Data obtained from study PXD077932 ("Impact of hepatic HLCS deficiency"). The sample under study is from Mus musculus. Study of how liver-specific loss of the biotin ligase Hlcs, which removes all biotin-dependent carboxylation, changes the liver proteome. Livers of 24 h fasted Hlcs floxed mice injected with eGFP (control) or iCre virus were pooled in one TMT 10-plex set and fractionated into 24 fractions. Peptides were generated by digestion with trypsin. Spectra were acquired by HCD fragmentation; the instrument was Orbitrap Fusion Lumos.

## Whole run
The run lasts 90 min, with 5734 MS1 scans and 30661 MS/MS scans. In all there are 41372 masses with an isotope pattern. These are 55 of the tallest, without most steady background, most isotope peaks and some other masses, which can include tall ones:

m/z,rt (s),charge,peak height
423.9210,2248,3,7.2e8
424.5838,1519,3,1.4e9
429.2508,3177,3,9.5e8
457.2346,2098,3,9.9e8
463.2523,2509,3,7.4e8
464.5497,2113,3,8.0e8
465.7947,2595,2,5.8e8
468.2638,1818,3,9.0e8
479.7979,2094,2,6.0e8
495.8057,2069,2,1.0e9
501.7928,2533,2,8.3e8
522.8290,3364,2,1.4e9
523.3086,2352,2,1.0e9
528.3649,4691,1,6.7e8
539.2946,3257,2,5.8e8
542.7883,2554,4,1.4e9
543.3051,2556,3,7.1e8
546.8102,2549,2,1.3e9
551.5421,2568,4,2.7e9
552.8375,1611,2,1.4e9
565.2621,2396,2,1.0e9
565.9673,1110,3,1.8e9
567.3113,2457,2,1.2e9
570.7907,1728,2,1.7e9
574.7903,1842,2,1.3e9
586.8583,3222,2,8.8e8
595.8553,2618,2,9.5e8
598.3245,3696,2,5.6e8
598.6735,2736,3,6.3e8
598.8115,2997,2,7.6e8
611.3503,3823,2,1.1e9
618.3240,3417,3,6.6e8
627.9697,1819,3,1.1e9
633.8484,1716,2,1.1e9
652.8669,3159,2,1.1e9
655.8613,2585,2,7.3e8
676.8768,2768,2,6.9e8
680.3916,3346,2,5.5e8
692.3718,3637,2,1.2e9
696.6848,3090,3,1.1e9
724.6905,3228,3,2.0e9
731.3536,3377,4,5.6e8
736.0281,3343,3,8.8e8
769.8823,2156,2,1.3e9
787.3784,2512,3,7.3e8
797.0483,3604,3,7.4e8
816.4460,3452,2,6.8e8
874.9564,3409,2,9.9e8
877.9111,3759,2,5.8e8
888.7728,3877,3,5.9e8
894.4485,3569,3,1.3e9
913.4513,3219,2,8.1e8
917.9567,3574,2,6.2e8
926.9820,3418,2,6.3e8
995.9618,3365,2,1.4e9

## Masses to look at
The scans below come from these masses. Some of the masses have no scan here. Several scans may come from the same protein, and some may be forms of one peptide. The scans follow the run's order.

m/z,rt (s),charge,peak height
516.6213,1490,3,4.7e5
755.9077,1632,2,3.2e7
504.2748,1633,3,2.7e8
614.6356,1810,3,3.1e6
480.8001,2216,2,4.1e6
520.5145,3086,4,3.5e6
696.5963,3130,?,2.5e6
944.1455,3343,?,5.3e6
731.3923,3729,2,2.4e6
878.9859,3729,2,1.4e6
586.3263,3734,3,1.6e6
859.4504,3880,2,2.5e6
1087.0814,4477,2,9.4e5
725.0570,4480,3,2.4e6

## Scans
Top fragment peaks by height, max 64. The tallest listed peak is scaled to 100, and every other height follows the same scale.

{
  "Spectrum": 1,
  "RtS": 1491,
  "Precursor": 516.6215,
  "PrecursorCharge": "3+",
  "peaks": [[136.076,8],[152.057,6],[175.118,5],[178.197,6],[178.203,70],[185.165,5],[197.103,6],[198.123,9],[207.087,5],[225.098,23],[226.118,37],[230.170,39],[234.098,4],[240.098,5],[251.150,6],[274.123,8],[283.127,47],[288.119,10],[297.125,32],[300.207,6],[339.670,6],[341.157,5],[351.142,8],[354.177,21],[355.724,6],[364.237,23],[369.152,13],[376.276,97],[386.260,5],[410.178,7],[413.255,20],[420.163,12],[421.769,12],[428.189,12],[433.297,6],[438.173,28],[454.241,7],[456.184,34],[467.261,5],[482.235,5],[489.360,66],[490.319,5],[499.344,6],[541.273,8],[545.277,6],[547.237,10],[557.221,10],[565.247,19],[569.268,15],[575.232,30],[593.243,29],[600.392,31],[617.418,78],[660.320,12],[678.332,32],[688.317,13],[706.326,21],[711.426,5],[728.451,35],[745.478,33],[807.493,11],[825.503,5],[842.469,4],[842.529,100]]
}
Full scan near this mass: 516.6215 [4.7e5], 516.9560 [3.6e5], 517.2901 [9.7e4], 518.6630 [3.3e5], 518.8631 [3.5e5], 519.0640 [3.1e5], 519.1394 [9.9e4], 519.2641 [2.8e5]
What each peak is: 376.28 = y1 +K[+229.1629] | 489.36 = y2 +L | 617.42 = y3 +Q | 745.48 = y4 +Q | 842.53 = y5 +P | 421.77 = y5(2+) | 225.10 = b2 +HS | 369.15 = b4 +GS | 456.18 = b5 +S | 593.24 = b6 +H | 297.13 = b6(2+) | 706.33 = b7 +L | 600.39 = y3-NH3 | 728.45 = y4-NH3 | 825.50 = y5-NH3 | 413.26 = y5-NH3(2+) | 207.09 = b2-H2O | 351.14 = b4-H2O | 438.17 = b5-H2O | 575.23 = b6-H2O | 288.12 = b6-H2O(2+) | 688.32 = b7-H2O | 197.10 = a2 | 341.16 = a4 | 428.19 = a5 | 565.25 = a6 | 678.33 = a7 | 198.12 = int(PQ-CO) | 226.12 = int(PQ) | 251.15 = int(HL) | 354.18 = int(PQQ) | 467.26 = int(LPQQ) | 230.17 = intact tag
Plausible peptides:
- HSGSSHLPQQLK[+229.1629] [very high]
From: TLE family member 5 (Tle5, P63002)

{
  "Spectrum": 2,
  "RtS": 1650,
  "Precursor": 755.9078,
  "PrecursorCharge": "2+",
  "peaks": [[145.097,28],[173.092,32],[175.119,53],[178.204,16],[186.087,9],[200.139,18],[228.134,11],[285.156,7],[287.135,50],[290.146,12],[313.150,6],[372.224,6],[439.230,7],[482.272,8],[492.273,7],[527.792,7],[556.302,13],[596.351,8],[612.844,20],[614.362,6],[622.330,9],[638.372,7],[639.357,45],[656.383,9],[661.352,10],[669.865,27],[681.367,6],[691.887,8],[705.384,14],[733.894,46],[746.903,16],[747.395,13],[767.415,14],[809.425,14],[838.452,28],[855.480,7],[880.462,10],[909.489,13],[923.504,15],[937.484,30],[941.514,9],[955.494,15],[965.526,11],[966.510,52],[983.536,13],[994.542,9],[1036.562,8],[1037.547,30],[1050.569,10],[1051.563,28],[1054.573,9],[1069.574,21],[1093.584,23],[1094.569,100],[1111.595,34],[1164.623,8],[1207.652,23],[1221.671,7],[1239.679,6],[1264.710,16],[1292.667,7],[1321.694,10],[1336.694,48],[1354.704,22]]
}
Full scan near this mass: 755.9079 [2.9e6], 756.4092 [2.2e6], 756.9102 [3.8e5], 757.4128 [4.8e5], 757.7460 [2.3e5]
What each peak is: 175.12 = y1 +R | 290.15 = y2 +D | 656.38 = y5 +PLR | 855.48 = y7 +AQ | 983.54 = y9 +GA | 492.27 = y9(2+) | 1054.57 = y10 +A | 527.79 = y10(2+) | 1111.60 = y11 +G | 556.30 = y11(2+) | 612.84 = y12(2+) +L | 669.87 = y13(2+) +N | 705.38 = y14(2+) +A | 173.09 = b2 +TA | 287.14 = b3 +N | 1221.67 = b13 | 1336.69 = b14 +D | 638.37 = y5-H2O | 639.36 = y5-NH3 | 767.42 = y6-NH3 | 838.45 = y7-NH3 | 909.49 = y8-NH3 | 965.53 = y9-H2O | 966.51 = y9-NH3 | 1036.56 = y10-H2O | 1037.55 = y10-NH3 | 1093.58 = y11-H2O | 1094.57 = y11-NH3 | 1207.65 = y12-NH3 | 1321.69 = y13-NH3 | 661.35 = y13-NH3(2+) | 439.23 = b5-H2O | 145.10 = a2 | 746.90 = parent-H2O(2+) | 747.40 = parent-NH3(2+) | 186.09 = int(AN) | 200.14 = int(NL-CO) | 228.13 = int(NL) | 285.16 = int(NLG) | 482.27 = int(PLRD)
Plausible peptides:
- TANLGAGAAQPLRDR [very high]
From: Apolipoprotein E (Apoe, P08226)

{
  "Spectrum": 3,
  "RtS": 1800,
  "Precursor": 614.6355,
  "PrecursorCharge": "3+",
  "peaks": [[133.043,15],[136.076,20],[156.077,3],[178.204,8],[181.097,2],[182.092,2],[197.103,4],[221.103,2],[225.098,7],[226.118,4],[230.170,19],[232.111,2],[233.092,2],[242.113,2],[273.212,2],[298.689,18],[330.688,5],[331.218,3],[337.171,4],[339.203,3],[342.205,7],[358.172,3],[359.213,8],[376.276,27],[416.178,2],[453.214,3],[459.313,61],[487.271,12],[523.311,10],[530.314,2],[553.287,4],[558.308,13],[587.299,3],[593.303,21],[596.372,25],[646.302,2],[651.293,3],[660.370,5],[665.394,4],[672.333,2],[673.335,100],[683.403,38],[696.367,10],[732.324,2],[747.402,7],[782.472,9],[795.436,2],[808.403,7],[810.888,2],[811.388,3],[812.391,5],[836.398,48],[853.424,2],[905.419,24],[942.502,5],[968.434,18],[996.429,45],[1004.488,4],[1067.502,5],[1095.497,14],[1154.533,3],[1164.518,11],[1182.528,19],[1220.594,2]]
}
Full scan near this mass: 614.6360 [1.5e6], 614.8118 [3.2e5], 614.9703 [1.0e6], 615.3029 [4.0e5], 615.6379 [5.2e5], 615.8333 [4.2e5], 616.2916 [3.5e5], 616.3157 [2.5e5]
What each peak is: 376.28 = y1 +K[+229.1629] | 523.31 = y2 +M[+15.9949] | 660.37 = y3 +H | 330.69 = y3(2+) | 747.40 = y4 +S | 359.21 = b1 +[+229.1629]-E | 487.27 = b2 +Q | 558.31 = b3 +A | 673.34 = b4 +D | 836.40 = b5 +Y | 996.43 = b6 +C[+57.0215] | 1095.50 = b7 +V | 1182.53 = b8 +S | 459.31 = y2-CH4SO | 596.37 = y3-CH4SO | 298.69 = y3-CH4SO(2+) | 683.40 = y4-CH4SO | 782.47 = y5-CH4SO | 942.50 = y6-CH4SO | 1220.59 = y8-CH4SO | 1164.52 = b8-H2O | 651.29 = b9-H2O(2+) | 331.22 = a1 | 530.31 = a3 | 808.40 = a5 | 968.43 = a6 | 1067.50 = a7 | 1154.53 = a8 | 593.30 = parent-CH4SO(3+) | 197.10 = int(SH-CO) | 225.10 = int(SH) | 133.04 = imm C(cam) | 136.08 = imm Y | 230.17 = intact tag
Plausible peptides:
- [+229.1629]-EQADYC[+57.0215]VSHM[+15.9949]K[+229.1629] [very high]
From: Spectrin alpha chain, non-erythrocytic 1 (Sptan1, P16546)

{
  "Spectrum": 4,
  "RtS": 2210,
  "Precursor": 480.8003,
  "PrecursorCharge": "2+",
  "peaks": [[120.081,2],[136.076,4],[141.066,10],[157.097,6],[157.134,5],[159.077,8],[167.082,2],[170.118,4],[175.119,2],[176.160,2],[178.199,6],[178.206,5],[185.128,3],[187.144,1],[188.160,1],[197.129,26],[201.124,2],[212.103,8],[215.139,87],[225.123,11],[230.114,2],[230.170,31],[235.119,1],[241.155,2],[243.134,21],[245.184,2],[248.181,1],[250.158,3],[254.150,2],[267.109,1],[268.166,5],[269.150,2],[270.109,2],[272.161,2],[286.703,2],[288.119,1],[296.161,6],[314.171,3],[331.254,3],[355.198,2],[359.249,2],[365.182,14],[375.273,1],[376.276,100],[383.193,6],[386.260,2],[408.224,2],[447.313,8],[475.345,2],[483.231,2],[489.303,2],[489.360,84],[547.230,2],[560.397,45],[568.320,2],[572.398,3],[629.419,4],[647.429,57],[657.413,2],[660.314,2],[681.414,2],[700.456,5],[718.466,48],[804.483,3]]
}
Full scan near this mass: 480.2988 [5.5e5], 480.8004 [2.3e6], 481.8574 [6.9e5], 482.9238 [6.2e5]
What each peak is: 376.28 = y1 +K[+229.1629] | 489.36 = y2 +L | 560.40 = y3 +A | 647.43 = y4 +S | 185.13 = b2 +AL | 314.17 = b3 +E | 359.25 = y1-NH3 | 629.42 = y4-H2O | 296.16 = b3-H2O | 383.19 = b4-H2O | 157.13 = a2 | 141.07 = int(SA-H2O) | 159.08 = int(SA) | 215.14 = int(LE-CO) | 225.12 = int(LE-H2O) | 243.13 = int(LE) | 254.15 = int(SAL-H2O) | 270.11 = int(ESA-H2O) | 272.16 = int(SAL) | 288.12 = int(ESA) | 230.17 = intact tag
Plausible peptides:
- ALESALK[+229.1629] [high]
From: Kinesin-1 heavy chain (Kif5b, Q61768) (or a close relative)

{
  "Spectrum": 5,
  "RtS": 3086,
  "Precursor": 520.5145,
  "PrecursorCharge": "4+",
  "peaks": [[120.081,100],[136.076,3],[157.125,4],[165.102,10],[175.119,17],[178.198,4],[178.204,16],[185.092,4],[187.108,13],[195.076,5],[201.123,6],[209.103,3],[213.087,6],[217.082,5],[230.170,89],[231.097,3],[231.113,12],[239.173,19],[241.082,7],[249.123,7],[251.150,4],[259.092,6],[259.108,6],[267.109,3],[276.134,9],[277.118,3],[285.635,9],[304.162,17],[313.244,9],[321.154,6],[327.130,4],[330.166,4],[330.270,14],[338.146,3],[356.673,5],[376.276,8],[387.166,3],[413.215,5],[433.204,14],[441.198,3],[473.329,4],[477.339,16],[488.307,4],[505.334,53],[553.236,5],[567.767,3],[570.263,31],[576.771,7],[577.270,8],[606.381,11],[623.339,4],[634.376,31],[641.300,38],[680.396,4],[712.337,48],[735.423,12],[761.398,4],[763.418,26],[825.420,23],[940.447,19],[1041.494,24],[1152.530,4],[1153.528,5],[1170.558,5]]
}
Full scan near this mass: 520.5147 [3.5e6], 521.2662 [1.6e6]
What each peak is: 175.12 = y1 +R | 304.16 = y2 +E | 433.20 = y3 +E | 570.26 = y4 +H | 285.64 = y4(2+) | 641.30 = y5 +A | 321.15 = y5(2+) | 712.34 = y6 +A | 356.67 = y6(2+) | 825.42 = y7 +L | 413.22 = y7(2+) | 940.45 = y8 +D | 1041.49 = y9 +T | 505.33 = b2 +K[+229.1629]F | 634.38 = b3 +E | 763.42 = b4 +E | 553.24 = y4-NH3 | 277.12 = y4-NH3(2+) | 1152.53 = y10-NH3 | 576.77 = y10-NH3(2+) | 488.31 = b2-NH3 | 330.27 = a1 | 477.34 = a2 | 606.38 = a3 | 735.42 = a4 | 209.10 = int(AH) | 217.08 = int(TD) | 231.10 = int(EE-CO) | 241.08 = int(EE-H2O) | 259.09 = int(EE) | 267.11 = int(HE) | 276.13 = int(FQ) | 330.17 = int(TDL) | 338.15 = int(AHE) | 120.08 = imm F | 230.17 = intact tag | 577.27 = y10-NH3(2+) iso1 | 1153.53 = y10-NH3 iso1
Plausible peptides:
- K[+229.1629]FEEFQTDLAAHEER [high]
- [+229.1629]-KFEEFQTDLAAHEER [very low]
From: Spectrin alpha chain, non-erythrocytic 1 (Sptan1, P16546)

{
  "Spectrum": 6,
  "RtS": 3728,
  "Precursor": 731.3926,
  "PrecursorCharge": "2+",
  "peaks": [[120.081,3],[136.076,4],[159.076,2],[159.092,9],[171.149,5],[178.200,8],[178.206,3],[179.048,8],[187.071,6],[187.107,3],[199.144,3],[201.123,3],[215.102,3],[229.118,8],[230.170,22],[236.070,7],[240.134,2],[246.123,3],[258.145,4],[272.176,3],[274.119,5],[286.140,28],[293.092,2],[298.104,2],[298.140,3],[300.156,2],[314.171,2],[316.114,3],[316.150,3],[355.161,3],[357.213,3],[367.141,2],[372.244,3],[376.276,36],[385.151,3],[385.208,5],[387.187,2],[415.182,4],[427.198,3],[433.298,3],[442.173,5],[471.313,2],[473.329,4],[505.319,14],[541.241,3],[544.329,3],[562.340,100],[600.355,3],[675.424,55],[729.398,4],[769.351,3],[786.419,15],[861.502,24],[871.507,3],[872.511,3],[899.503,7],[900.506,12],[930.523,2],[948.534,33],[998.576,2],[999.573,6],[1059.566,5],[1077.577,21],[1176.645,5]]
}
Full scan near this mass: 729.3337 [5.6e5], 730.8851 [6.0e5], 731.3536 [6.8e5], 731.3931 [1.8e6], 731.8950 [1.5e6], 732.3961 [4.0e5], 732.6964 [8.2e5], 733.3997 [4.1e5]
What each peak is: 376.28 = y1 +K[+229.1629] | 505.32 = y2 +E | 562.34 = y3 +G | 675.42 = y4 +I | 861.50 = y5 +W | 948.53 = y6 +S | 1077.58 = y7 +E | 1176.65 = y8 +V | 187.07 = b2 +AD | 286.14 = b3 +V | 385.21 = b4 +V | 544.33 = y3-H2O | 930.52 = y6-H2O | 1059.57 = y7-H2O | 769.35 = b7-H2O | 159.08 = a2 | 258.15 = a3 | 357.21 = a4 | 171.15 = int(VV-CO) | 187.11 = int(DV-CO) | 199.14 = int(VV) | 201.12 = int(VE-CO) | 215.10 = int(DV) | 229.12 = int(VE) | 246.12 = int(SW-CO) | 274.12 = int(SW) | 298.14 = int(VES-H2O) | 300.16 = int(IGE) | 314.17 = int(DVV) | 316.15 = int(VES) | 159.09 = imm W | 230.17 = intact tag
Plausible peptides:
- ADVVESWIGEK[+229.1629] [very high]
From: Spectrin alpha chain, non-erythrocytic 1 (Sptan1, P16546) (or a close relative)

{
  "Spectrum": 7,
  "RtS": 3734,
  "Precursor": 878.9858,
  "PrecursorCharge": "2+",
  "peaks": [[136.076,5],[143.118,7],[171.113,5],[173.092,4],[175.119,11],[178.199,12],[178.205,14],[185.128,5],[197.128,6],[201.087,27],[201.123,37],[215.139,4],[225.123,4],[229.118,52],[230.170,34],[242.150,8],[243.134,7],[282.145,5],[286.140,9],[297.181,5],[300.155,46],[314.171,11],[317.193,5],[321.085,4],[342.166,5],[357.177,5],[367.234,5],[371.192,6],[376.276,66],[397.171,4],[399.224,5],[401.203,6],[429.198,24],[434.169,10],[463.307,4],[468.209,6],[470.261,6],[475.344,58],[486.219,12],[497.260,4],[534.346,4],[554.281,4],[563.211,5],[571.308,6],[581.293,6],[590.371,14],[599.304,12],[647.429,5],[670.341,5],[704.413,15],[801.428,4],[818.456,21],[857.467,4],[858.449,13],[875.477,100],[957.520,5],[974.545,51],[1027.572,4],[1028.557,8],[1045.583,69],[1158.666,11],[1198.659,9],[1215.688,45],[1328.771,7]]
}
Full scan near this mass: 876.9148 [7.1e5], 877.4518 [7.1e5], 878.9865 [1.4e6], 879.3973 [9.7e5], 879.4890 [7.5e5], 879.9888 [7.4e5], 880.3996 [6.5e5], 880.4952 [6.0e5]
What each peak is: 376.28 = y1 +K[+229.1629] | 475.34 = y2 +V | 590.37 = y3 +D | 704.41 = y4 +N | 818.46 = y5 +N | 875.48 = y6 +G | 974.55 = y7 +V | 1045.58 = y8 +A | 1158.67 = y9 +I | 1215.69 = y10 +G | 1328.77 = y11 +I | 229.12 = b2 +DL | 300.16 = b3 +A | 429.20 = b4 +E | 599.30 = b6 +IG | 801.43 = y5-NH3 | 857.47 = y6-H2O | 858.45 = y6-NH3 | 957.52 = y7-NH3 | 1027.57 = y8-H2O | 1028.56 = y8-NH3 | 1198.66 = y10-NH3 | 282.15 = b3-H2O | 581.29 = b6-H2O | 201.12 = a2 | 401.20 = a4 | 571.31 = a6 | 143.12 = int(IG-CO) | 171.11 = int(IG) | 173.09 = int(AE-CO) | 185.13 = int(LA) | 201.09 = int(AE) | 215.14 = int(EI-CO) | 225.12 = int(EI-H2O) | 242.15 = int(GIA) | 243.13 = int(EI) | 314.17 = int(LAE) | 371.19 = int(AEIG) | 230.17 = intact tag
Plausible peptides:
- DLAEIGIAVGNNDVK[+229.1629] [very high]
From: Kinesin-1 heavy chain (Kif5b, Q61768)

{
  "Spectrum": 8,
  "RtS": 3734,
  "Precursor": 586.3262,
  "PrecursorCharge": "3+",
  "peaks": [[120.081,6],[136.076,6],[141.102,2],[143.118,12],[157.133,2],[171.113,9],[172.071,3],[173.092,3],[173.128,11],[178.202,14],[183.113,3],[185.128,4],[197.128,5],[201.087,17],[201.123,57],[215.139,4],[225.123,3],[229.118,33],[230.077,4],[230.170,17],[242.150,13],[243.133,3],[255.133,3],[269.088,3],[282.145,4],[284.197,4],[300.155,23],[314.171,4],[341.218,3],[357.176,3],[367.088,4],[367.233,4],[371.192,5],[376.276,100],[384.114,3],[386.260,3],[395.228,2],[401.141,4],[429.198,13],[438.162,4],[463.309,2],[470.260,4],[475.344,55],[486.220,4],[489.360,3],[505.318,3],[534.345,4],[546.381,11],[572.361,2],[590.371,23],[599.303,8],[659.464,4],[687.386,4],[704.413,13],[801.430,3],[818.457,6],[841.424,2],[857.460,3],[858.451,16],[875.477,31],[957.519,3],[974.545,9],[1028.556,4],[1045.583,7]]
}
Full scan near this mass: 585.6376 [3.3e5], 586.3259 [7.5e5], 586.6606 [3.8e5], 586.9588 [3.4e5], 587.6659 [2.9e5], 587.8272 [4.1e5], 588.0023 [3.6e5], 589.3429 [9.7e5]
The same neutral mass as scan 7, in a different charge state and at about the same time. Recurring here: that scan's y1, y2, y3, y4, y5, y6, y7 and y8.
What each peak is: 376.28 = y1 +K[+229.1629] | 475.34 = y2 +V | 590.37 = y3 +D | 704.41 = y4 +N | 818.46 = y5 +N | 875.48 = y6 +G | 974.55 = y7 +V | 1045.58 = y8 +A | 229.12 = b2 +DL | 300.16 = b3 +A | 429.20 = b4 +E | 599.30 = b6 +IG | 572.36 = y3-H2O | 687.39 = y4-NH3 | 801.43 = y5-NH3 | 857.46 = y6-H2O | 858.45 = y6-NH3 | 957.52 = y7-NH3 | 1028.56 = y8-NH3 | 282.15 = b3-H2O | 201.12 = a2 | 143.12 = int(IG-CO) | 157.13 = int(LA-CO) | 171.11 = int(IG) | 172.07 = int(GN) | 173.09 = int(AE-CO) | 185.13 = int(LA) | 201.09 = int(AE) | 215.14 = int(EI-CO) | 225.12 = int(EI-H2O) | 230.08 = int(ND) | 242.15 = int(GIA) | 243.13 = int(EI) | 284.20 = int(IGI) | 314.17 = int(LAE) | 341.22 = int(GIAV) | 371.19 = int(AEIG) | 401.14 = int(GNND) | 230.17 = intact tag
Plausible peptides:
- DLAEIGIAVGNNDVK[+229.1629] [very high]
From: Kinesin-1 heavy chain (Kif5b, Q61768)

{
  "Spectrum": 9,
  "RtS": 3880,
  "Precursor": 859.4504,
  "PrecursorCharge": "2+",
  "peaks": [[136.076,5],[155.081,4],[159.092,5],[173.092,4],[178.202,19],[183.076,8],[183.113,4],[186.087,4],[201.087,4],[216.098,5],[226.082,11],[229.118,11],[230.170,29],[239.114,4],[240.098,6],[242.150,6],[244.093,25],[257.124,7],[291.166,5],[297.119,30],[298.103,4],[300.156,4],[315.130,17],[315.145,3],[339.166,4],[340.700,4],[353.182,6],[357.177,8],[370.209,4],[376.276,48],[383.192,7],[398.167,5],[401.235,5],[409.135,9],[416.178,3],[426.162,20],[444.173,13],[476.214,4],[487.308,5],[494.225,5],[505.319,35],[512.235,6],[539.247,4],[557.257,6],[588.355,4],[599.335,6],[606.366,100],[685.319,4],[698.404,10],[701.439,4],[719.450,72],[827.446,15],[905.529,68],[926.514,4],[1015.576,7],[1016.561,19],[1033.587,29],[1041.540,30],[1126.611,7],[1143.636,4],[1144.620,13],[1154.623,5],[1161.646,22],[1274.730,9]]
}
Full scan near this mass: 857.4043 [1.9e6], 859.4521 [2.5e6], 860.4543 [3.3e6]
What each peak is: 376.28 = y1 +K[+229.1629] | 505.32 = y2 +E | 606.37 = y3 +T | 719.45 = y4 +I | 905.53 = y5 +W | 1033.59 = y6 +Q | 1161.65 = y7 +Q | 1274.73 = y8 +L | 201.09 = b2 +EA | 315.13 = b3 +N | 444.17 = b4 +E | 557.26 = b5 +L | 685.32 = b6 +Q | 487.31 = y2-H2O | 588.36 = y3-H2O | 701.44 = y4-H2O | 1015.58 = y6-H2O | 1016.56 = y6-NH3 | 1143.64 = y7-H2O | 1144.62 = y7-NH3 | 183.08 = b2-H2O | 297.12 = b3-H2O | 298.10 = b3-NH3 | 426.16 = b4-H2O | 539.25 = b5-H2O | 173.09 = a2 | 416.18 = a4 | 186.09 = int(AN) | 216.10 = int(NE-CO) | 226.08 = int(NE-H2O) | 242.15 = int(LQ) | 244.09 = int(NE) | 257.12 = int(QQ) | 315.15 = int(QW) | 339.17 = int(NEL-H2O) | 357.18 = int(NEL) | 370.21 = int(LQQ) | 159.09 = imm W | 230.17 = intact tag
Plausible peptides:
- EANELQQWITEK[+229.1629] [very high]
From: Spectrin alpha chain, non-erythrocytic 1 (Sptan1, P16546)

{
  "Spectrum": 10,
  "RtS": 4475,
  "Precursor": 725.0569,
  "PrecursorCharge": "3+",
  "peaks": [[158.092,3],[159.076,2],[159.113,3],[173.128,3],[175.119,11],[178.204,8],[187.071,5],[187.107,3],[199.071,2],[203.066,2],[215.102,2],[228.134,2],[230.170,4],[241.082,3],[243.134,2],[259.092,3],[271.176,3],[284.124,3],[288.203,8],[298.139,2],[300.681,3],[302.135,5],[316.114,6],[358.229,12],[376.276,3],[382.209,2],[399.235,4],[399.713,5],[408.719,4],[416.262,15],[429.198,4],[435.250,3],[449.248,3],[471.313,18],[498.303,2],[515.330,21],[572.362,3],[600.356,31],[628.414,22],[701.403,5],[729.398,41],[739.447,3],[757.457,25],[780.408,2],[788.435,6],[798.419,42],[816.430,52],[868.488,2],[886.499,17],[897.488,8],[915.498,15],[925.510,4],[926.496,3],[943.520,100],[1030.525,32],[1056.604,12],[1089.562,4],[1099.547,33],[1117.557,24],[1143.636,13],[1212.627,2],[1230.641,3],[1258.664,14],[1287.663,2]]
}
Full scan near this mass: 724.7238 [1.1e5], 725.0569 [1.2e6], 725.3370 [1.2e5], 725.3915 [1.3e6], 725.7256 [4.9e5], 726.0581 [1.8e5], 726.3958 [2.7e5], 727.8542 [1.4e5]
What each peak is: 175.12 = y1 +R | 288.20 = y2 +L | 416.26 = y3 +Q | 515.33 = y4 +V | 628.41 = y5 +L | 757.46 = y6 +E | 886.50 = y7 +E | 943.52 = y8 +G | 1056.60 = y9 +L | 1143.64 = y10 +S | 1258.66 = y11 +D | 358.23 = b1 +[+229.1629]-Q | 471.31 = b2 +L | 600.36 = b3 +E | 729.40 = b4 +E | 816.43 = b5 +S | 915.50 = b6 +V | 1030.53 = b7 +D | 1117.56 = b8 +S | 1230.64 = b9 +L | 1287.66 = b10 +G | 158.09 = y1-NH3 | 271.18 = y2-NH3 | 399.24 = y3-NH3 | 498.30 = y4-NH3 | 739.45 = y6-H2O | 868.49 = y7-H2O | 925.51 = y8-H2O | 926.50 = y8-NH3 | 798.42 = b5-H2O | 897.49 = b6-H2O | 1099.55 = b8-H2O | 1212.63 = b9-H2O | 572.36 = a3 | 701.40 = a4 | 788.44 = a5 | 1089.56 = a8 | 159.08 = int(GE-CO) | 159.11 = int(SV-CO) | 187.07 = int(GE) | 187.11 = int(SV) | 203.07 = int(DS) | 215.10 = int(VD) | 228.13 = int(VQ) | 241.08 = int(EE-H2O) | 243.13 = int(LE) | 259.09 = int(EE) | 284.12 = int(SVD-H2O) | 302.14 = int(SVD) | 316.11 = int(GEE) | 429.20 = int(LGEE) | 230.17 = intact tag
Plausible peptides:
- [+229.1629]-QLEESVDSLGEELVQLR [very high]
From: Kinesin-1 heavy chain (Kif5b, Q61768)

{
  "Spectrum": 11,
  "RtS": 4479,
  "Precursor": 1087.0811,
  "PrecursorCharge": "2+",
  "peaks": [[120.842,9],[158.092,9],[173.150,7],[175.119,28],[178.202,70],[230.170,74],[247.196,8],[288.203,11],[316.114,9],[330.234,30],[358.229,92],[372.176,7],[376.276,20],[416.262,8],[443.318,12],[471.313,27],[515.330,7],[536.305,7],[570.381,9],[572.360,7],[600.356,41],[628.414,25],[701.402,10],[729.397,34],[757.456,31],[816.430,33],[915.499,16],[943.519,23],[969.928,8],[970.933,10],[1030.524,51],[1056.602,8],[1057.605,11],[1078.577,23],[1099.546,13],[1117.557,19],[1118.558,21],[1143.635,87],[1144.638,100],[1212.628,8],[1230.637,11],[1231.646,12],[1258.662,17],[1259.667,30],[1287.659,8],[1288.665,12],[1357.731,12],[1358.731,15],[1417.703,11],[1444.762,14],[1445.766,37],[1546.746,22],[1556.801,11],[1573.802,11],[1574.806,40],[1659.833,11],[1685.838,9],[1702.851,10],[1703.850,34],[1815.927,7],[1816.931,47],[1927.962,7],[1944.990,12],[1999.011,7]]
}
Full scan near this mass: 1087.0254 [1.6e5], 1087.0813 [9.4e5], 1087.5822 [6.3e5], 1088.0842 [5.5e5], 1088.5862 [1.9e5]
The same neutral mass as scan 10, in a different charge state and at about the same time. The peaks in common include scan 10's y3, y4, y5, y6, y8, y9, y10 and y11.
What each peak is: 175.12 = y1 +R | 288.20 = y2 +L | 416.26 = y3 +Q | 515.33 = y4 +V | 628.41 = y5 +L | 757.46 = y6 +E | 943.52 = y8 +GE | 1056.60 = y9 +L | 1143.64 = y10 +S | 1258.66 = y11 +D | 1357.73 = y12 +V | 1444.76 = y13 +S | 1573.80 = y14 +E | 1702.85 = y15 +E | 1815.93 = y16 +L | 358.23 = b1 +[+229.1629]-Q | 471.31 = b2 +L | 600.36 = b3 +E | 729.40 = b4 +E | 816.43 = b5 +S | 915.50 = b6 +V | 1030.52 = b7 +D | 1117.56 = b8 +S | 1230.64 = b9 +L | 1287.66 = b10 +G | 158.09 = y1-NH3 | 1099.55 = b8-H2O | 1212.63 = b9-H2O | 330.23 = a1 | 443.32 = a2 | 572.36 = a3 | 701.40 = a4 | 1259.67 = a10 | 1078.58 = parent-NH3(2+) | 316.11 = int(GEE) | 372.18 = int(LEE) | 230.17 = intact tag | 1118.56 = b8 iso1 | 1144.64 = y10 iso1 | 1231.65 = b9 iso1 | 1288.67 = b10 iso1 | 1358.73 = y12 iso1
Plausible peptides:
- [+229.1629]-QLEESVDSLGEELVQLR [very high]
From: Kinesin-1 heavy chain (Kif5b, Q61768)

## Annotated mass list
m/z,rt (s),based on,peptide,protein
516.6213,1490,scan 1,HSGSSHLPQQLK[+229.1629],Tle5
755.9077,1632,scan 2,TANLGAGAAQPLRDR,Apoe
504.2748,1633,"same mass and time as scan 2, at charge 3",TANLGAGAAQPLRDR,Apoe
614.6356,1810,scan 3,[+229.1629]-EQADYC[+57.0215]VSHM[+15.9949]K[+229.1629],Sptan1
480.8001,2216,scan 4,ALESALK[+229.1629],Kif5b (or a close relative)
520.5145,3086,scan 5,K[+229.1629]FEEFQTDLAAHEER (site uncertain),Sptan1
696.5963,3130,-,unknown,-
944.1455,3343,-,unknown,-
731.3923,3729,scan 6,ADVVESWIGEK[+229.1629],Sptan1 (or a close relative)
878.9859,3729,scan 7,DLAEIGIAVGNNDVK[+229.1629],Kif5b
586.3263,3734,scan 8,DLAEIGIAVGNNDVK[+229.1629],Kif5b
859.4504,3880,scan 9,EANELQQWITEK[+229.1629],Sptan1
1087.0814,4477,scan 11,[+229.1629]-QLEESVDSLGEELVQLR,Kif5b
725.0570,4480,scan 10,[+229.1629]-QLEESVDSLGEELVQLR,Kif5b

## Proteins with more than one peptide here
- Scans 3, 5, 6 and 9: 4 peptides of Spectrin alpha chain, non-erythrocytic 1 (Sptan1, P16546). These scans cover residues 190-204, 1099-1110, 1985-1995 and 2436-2446 of its 2472 residues. 1 of the peptides could also come from a close relative.
- Scans 4, 7, 8, 10 and 11: 3 peptides of Kinesin-1 heavy chain (Kif5b, Q61768). These scans cover residues 561-575, 659-675 and 876-882 of its 963 residues. 1 of the peptides could also come from a close relative.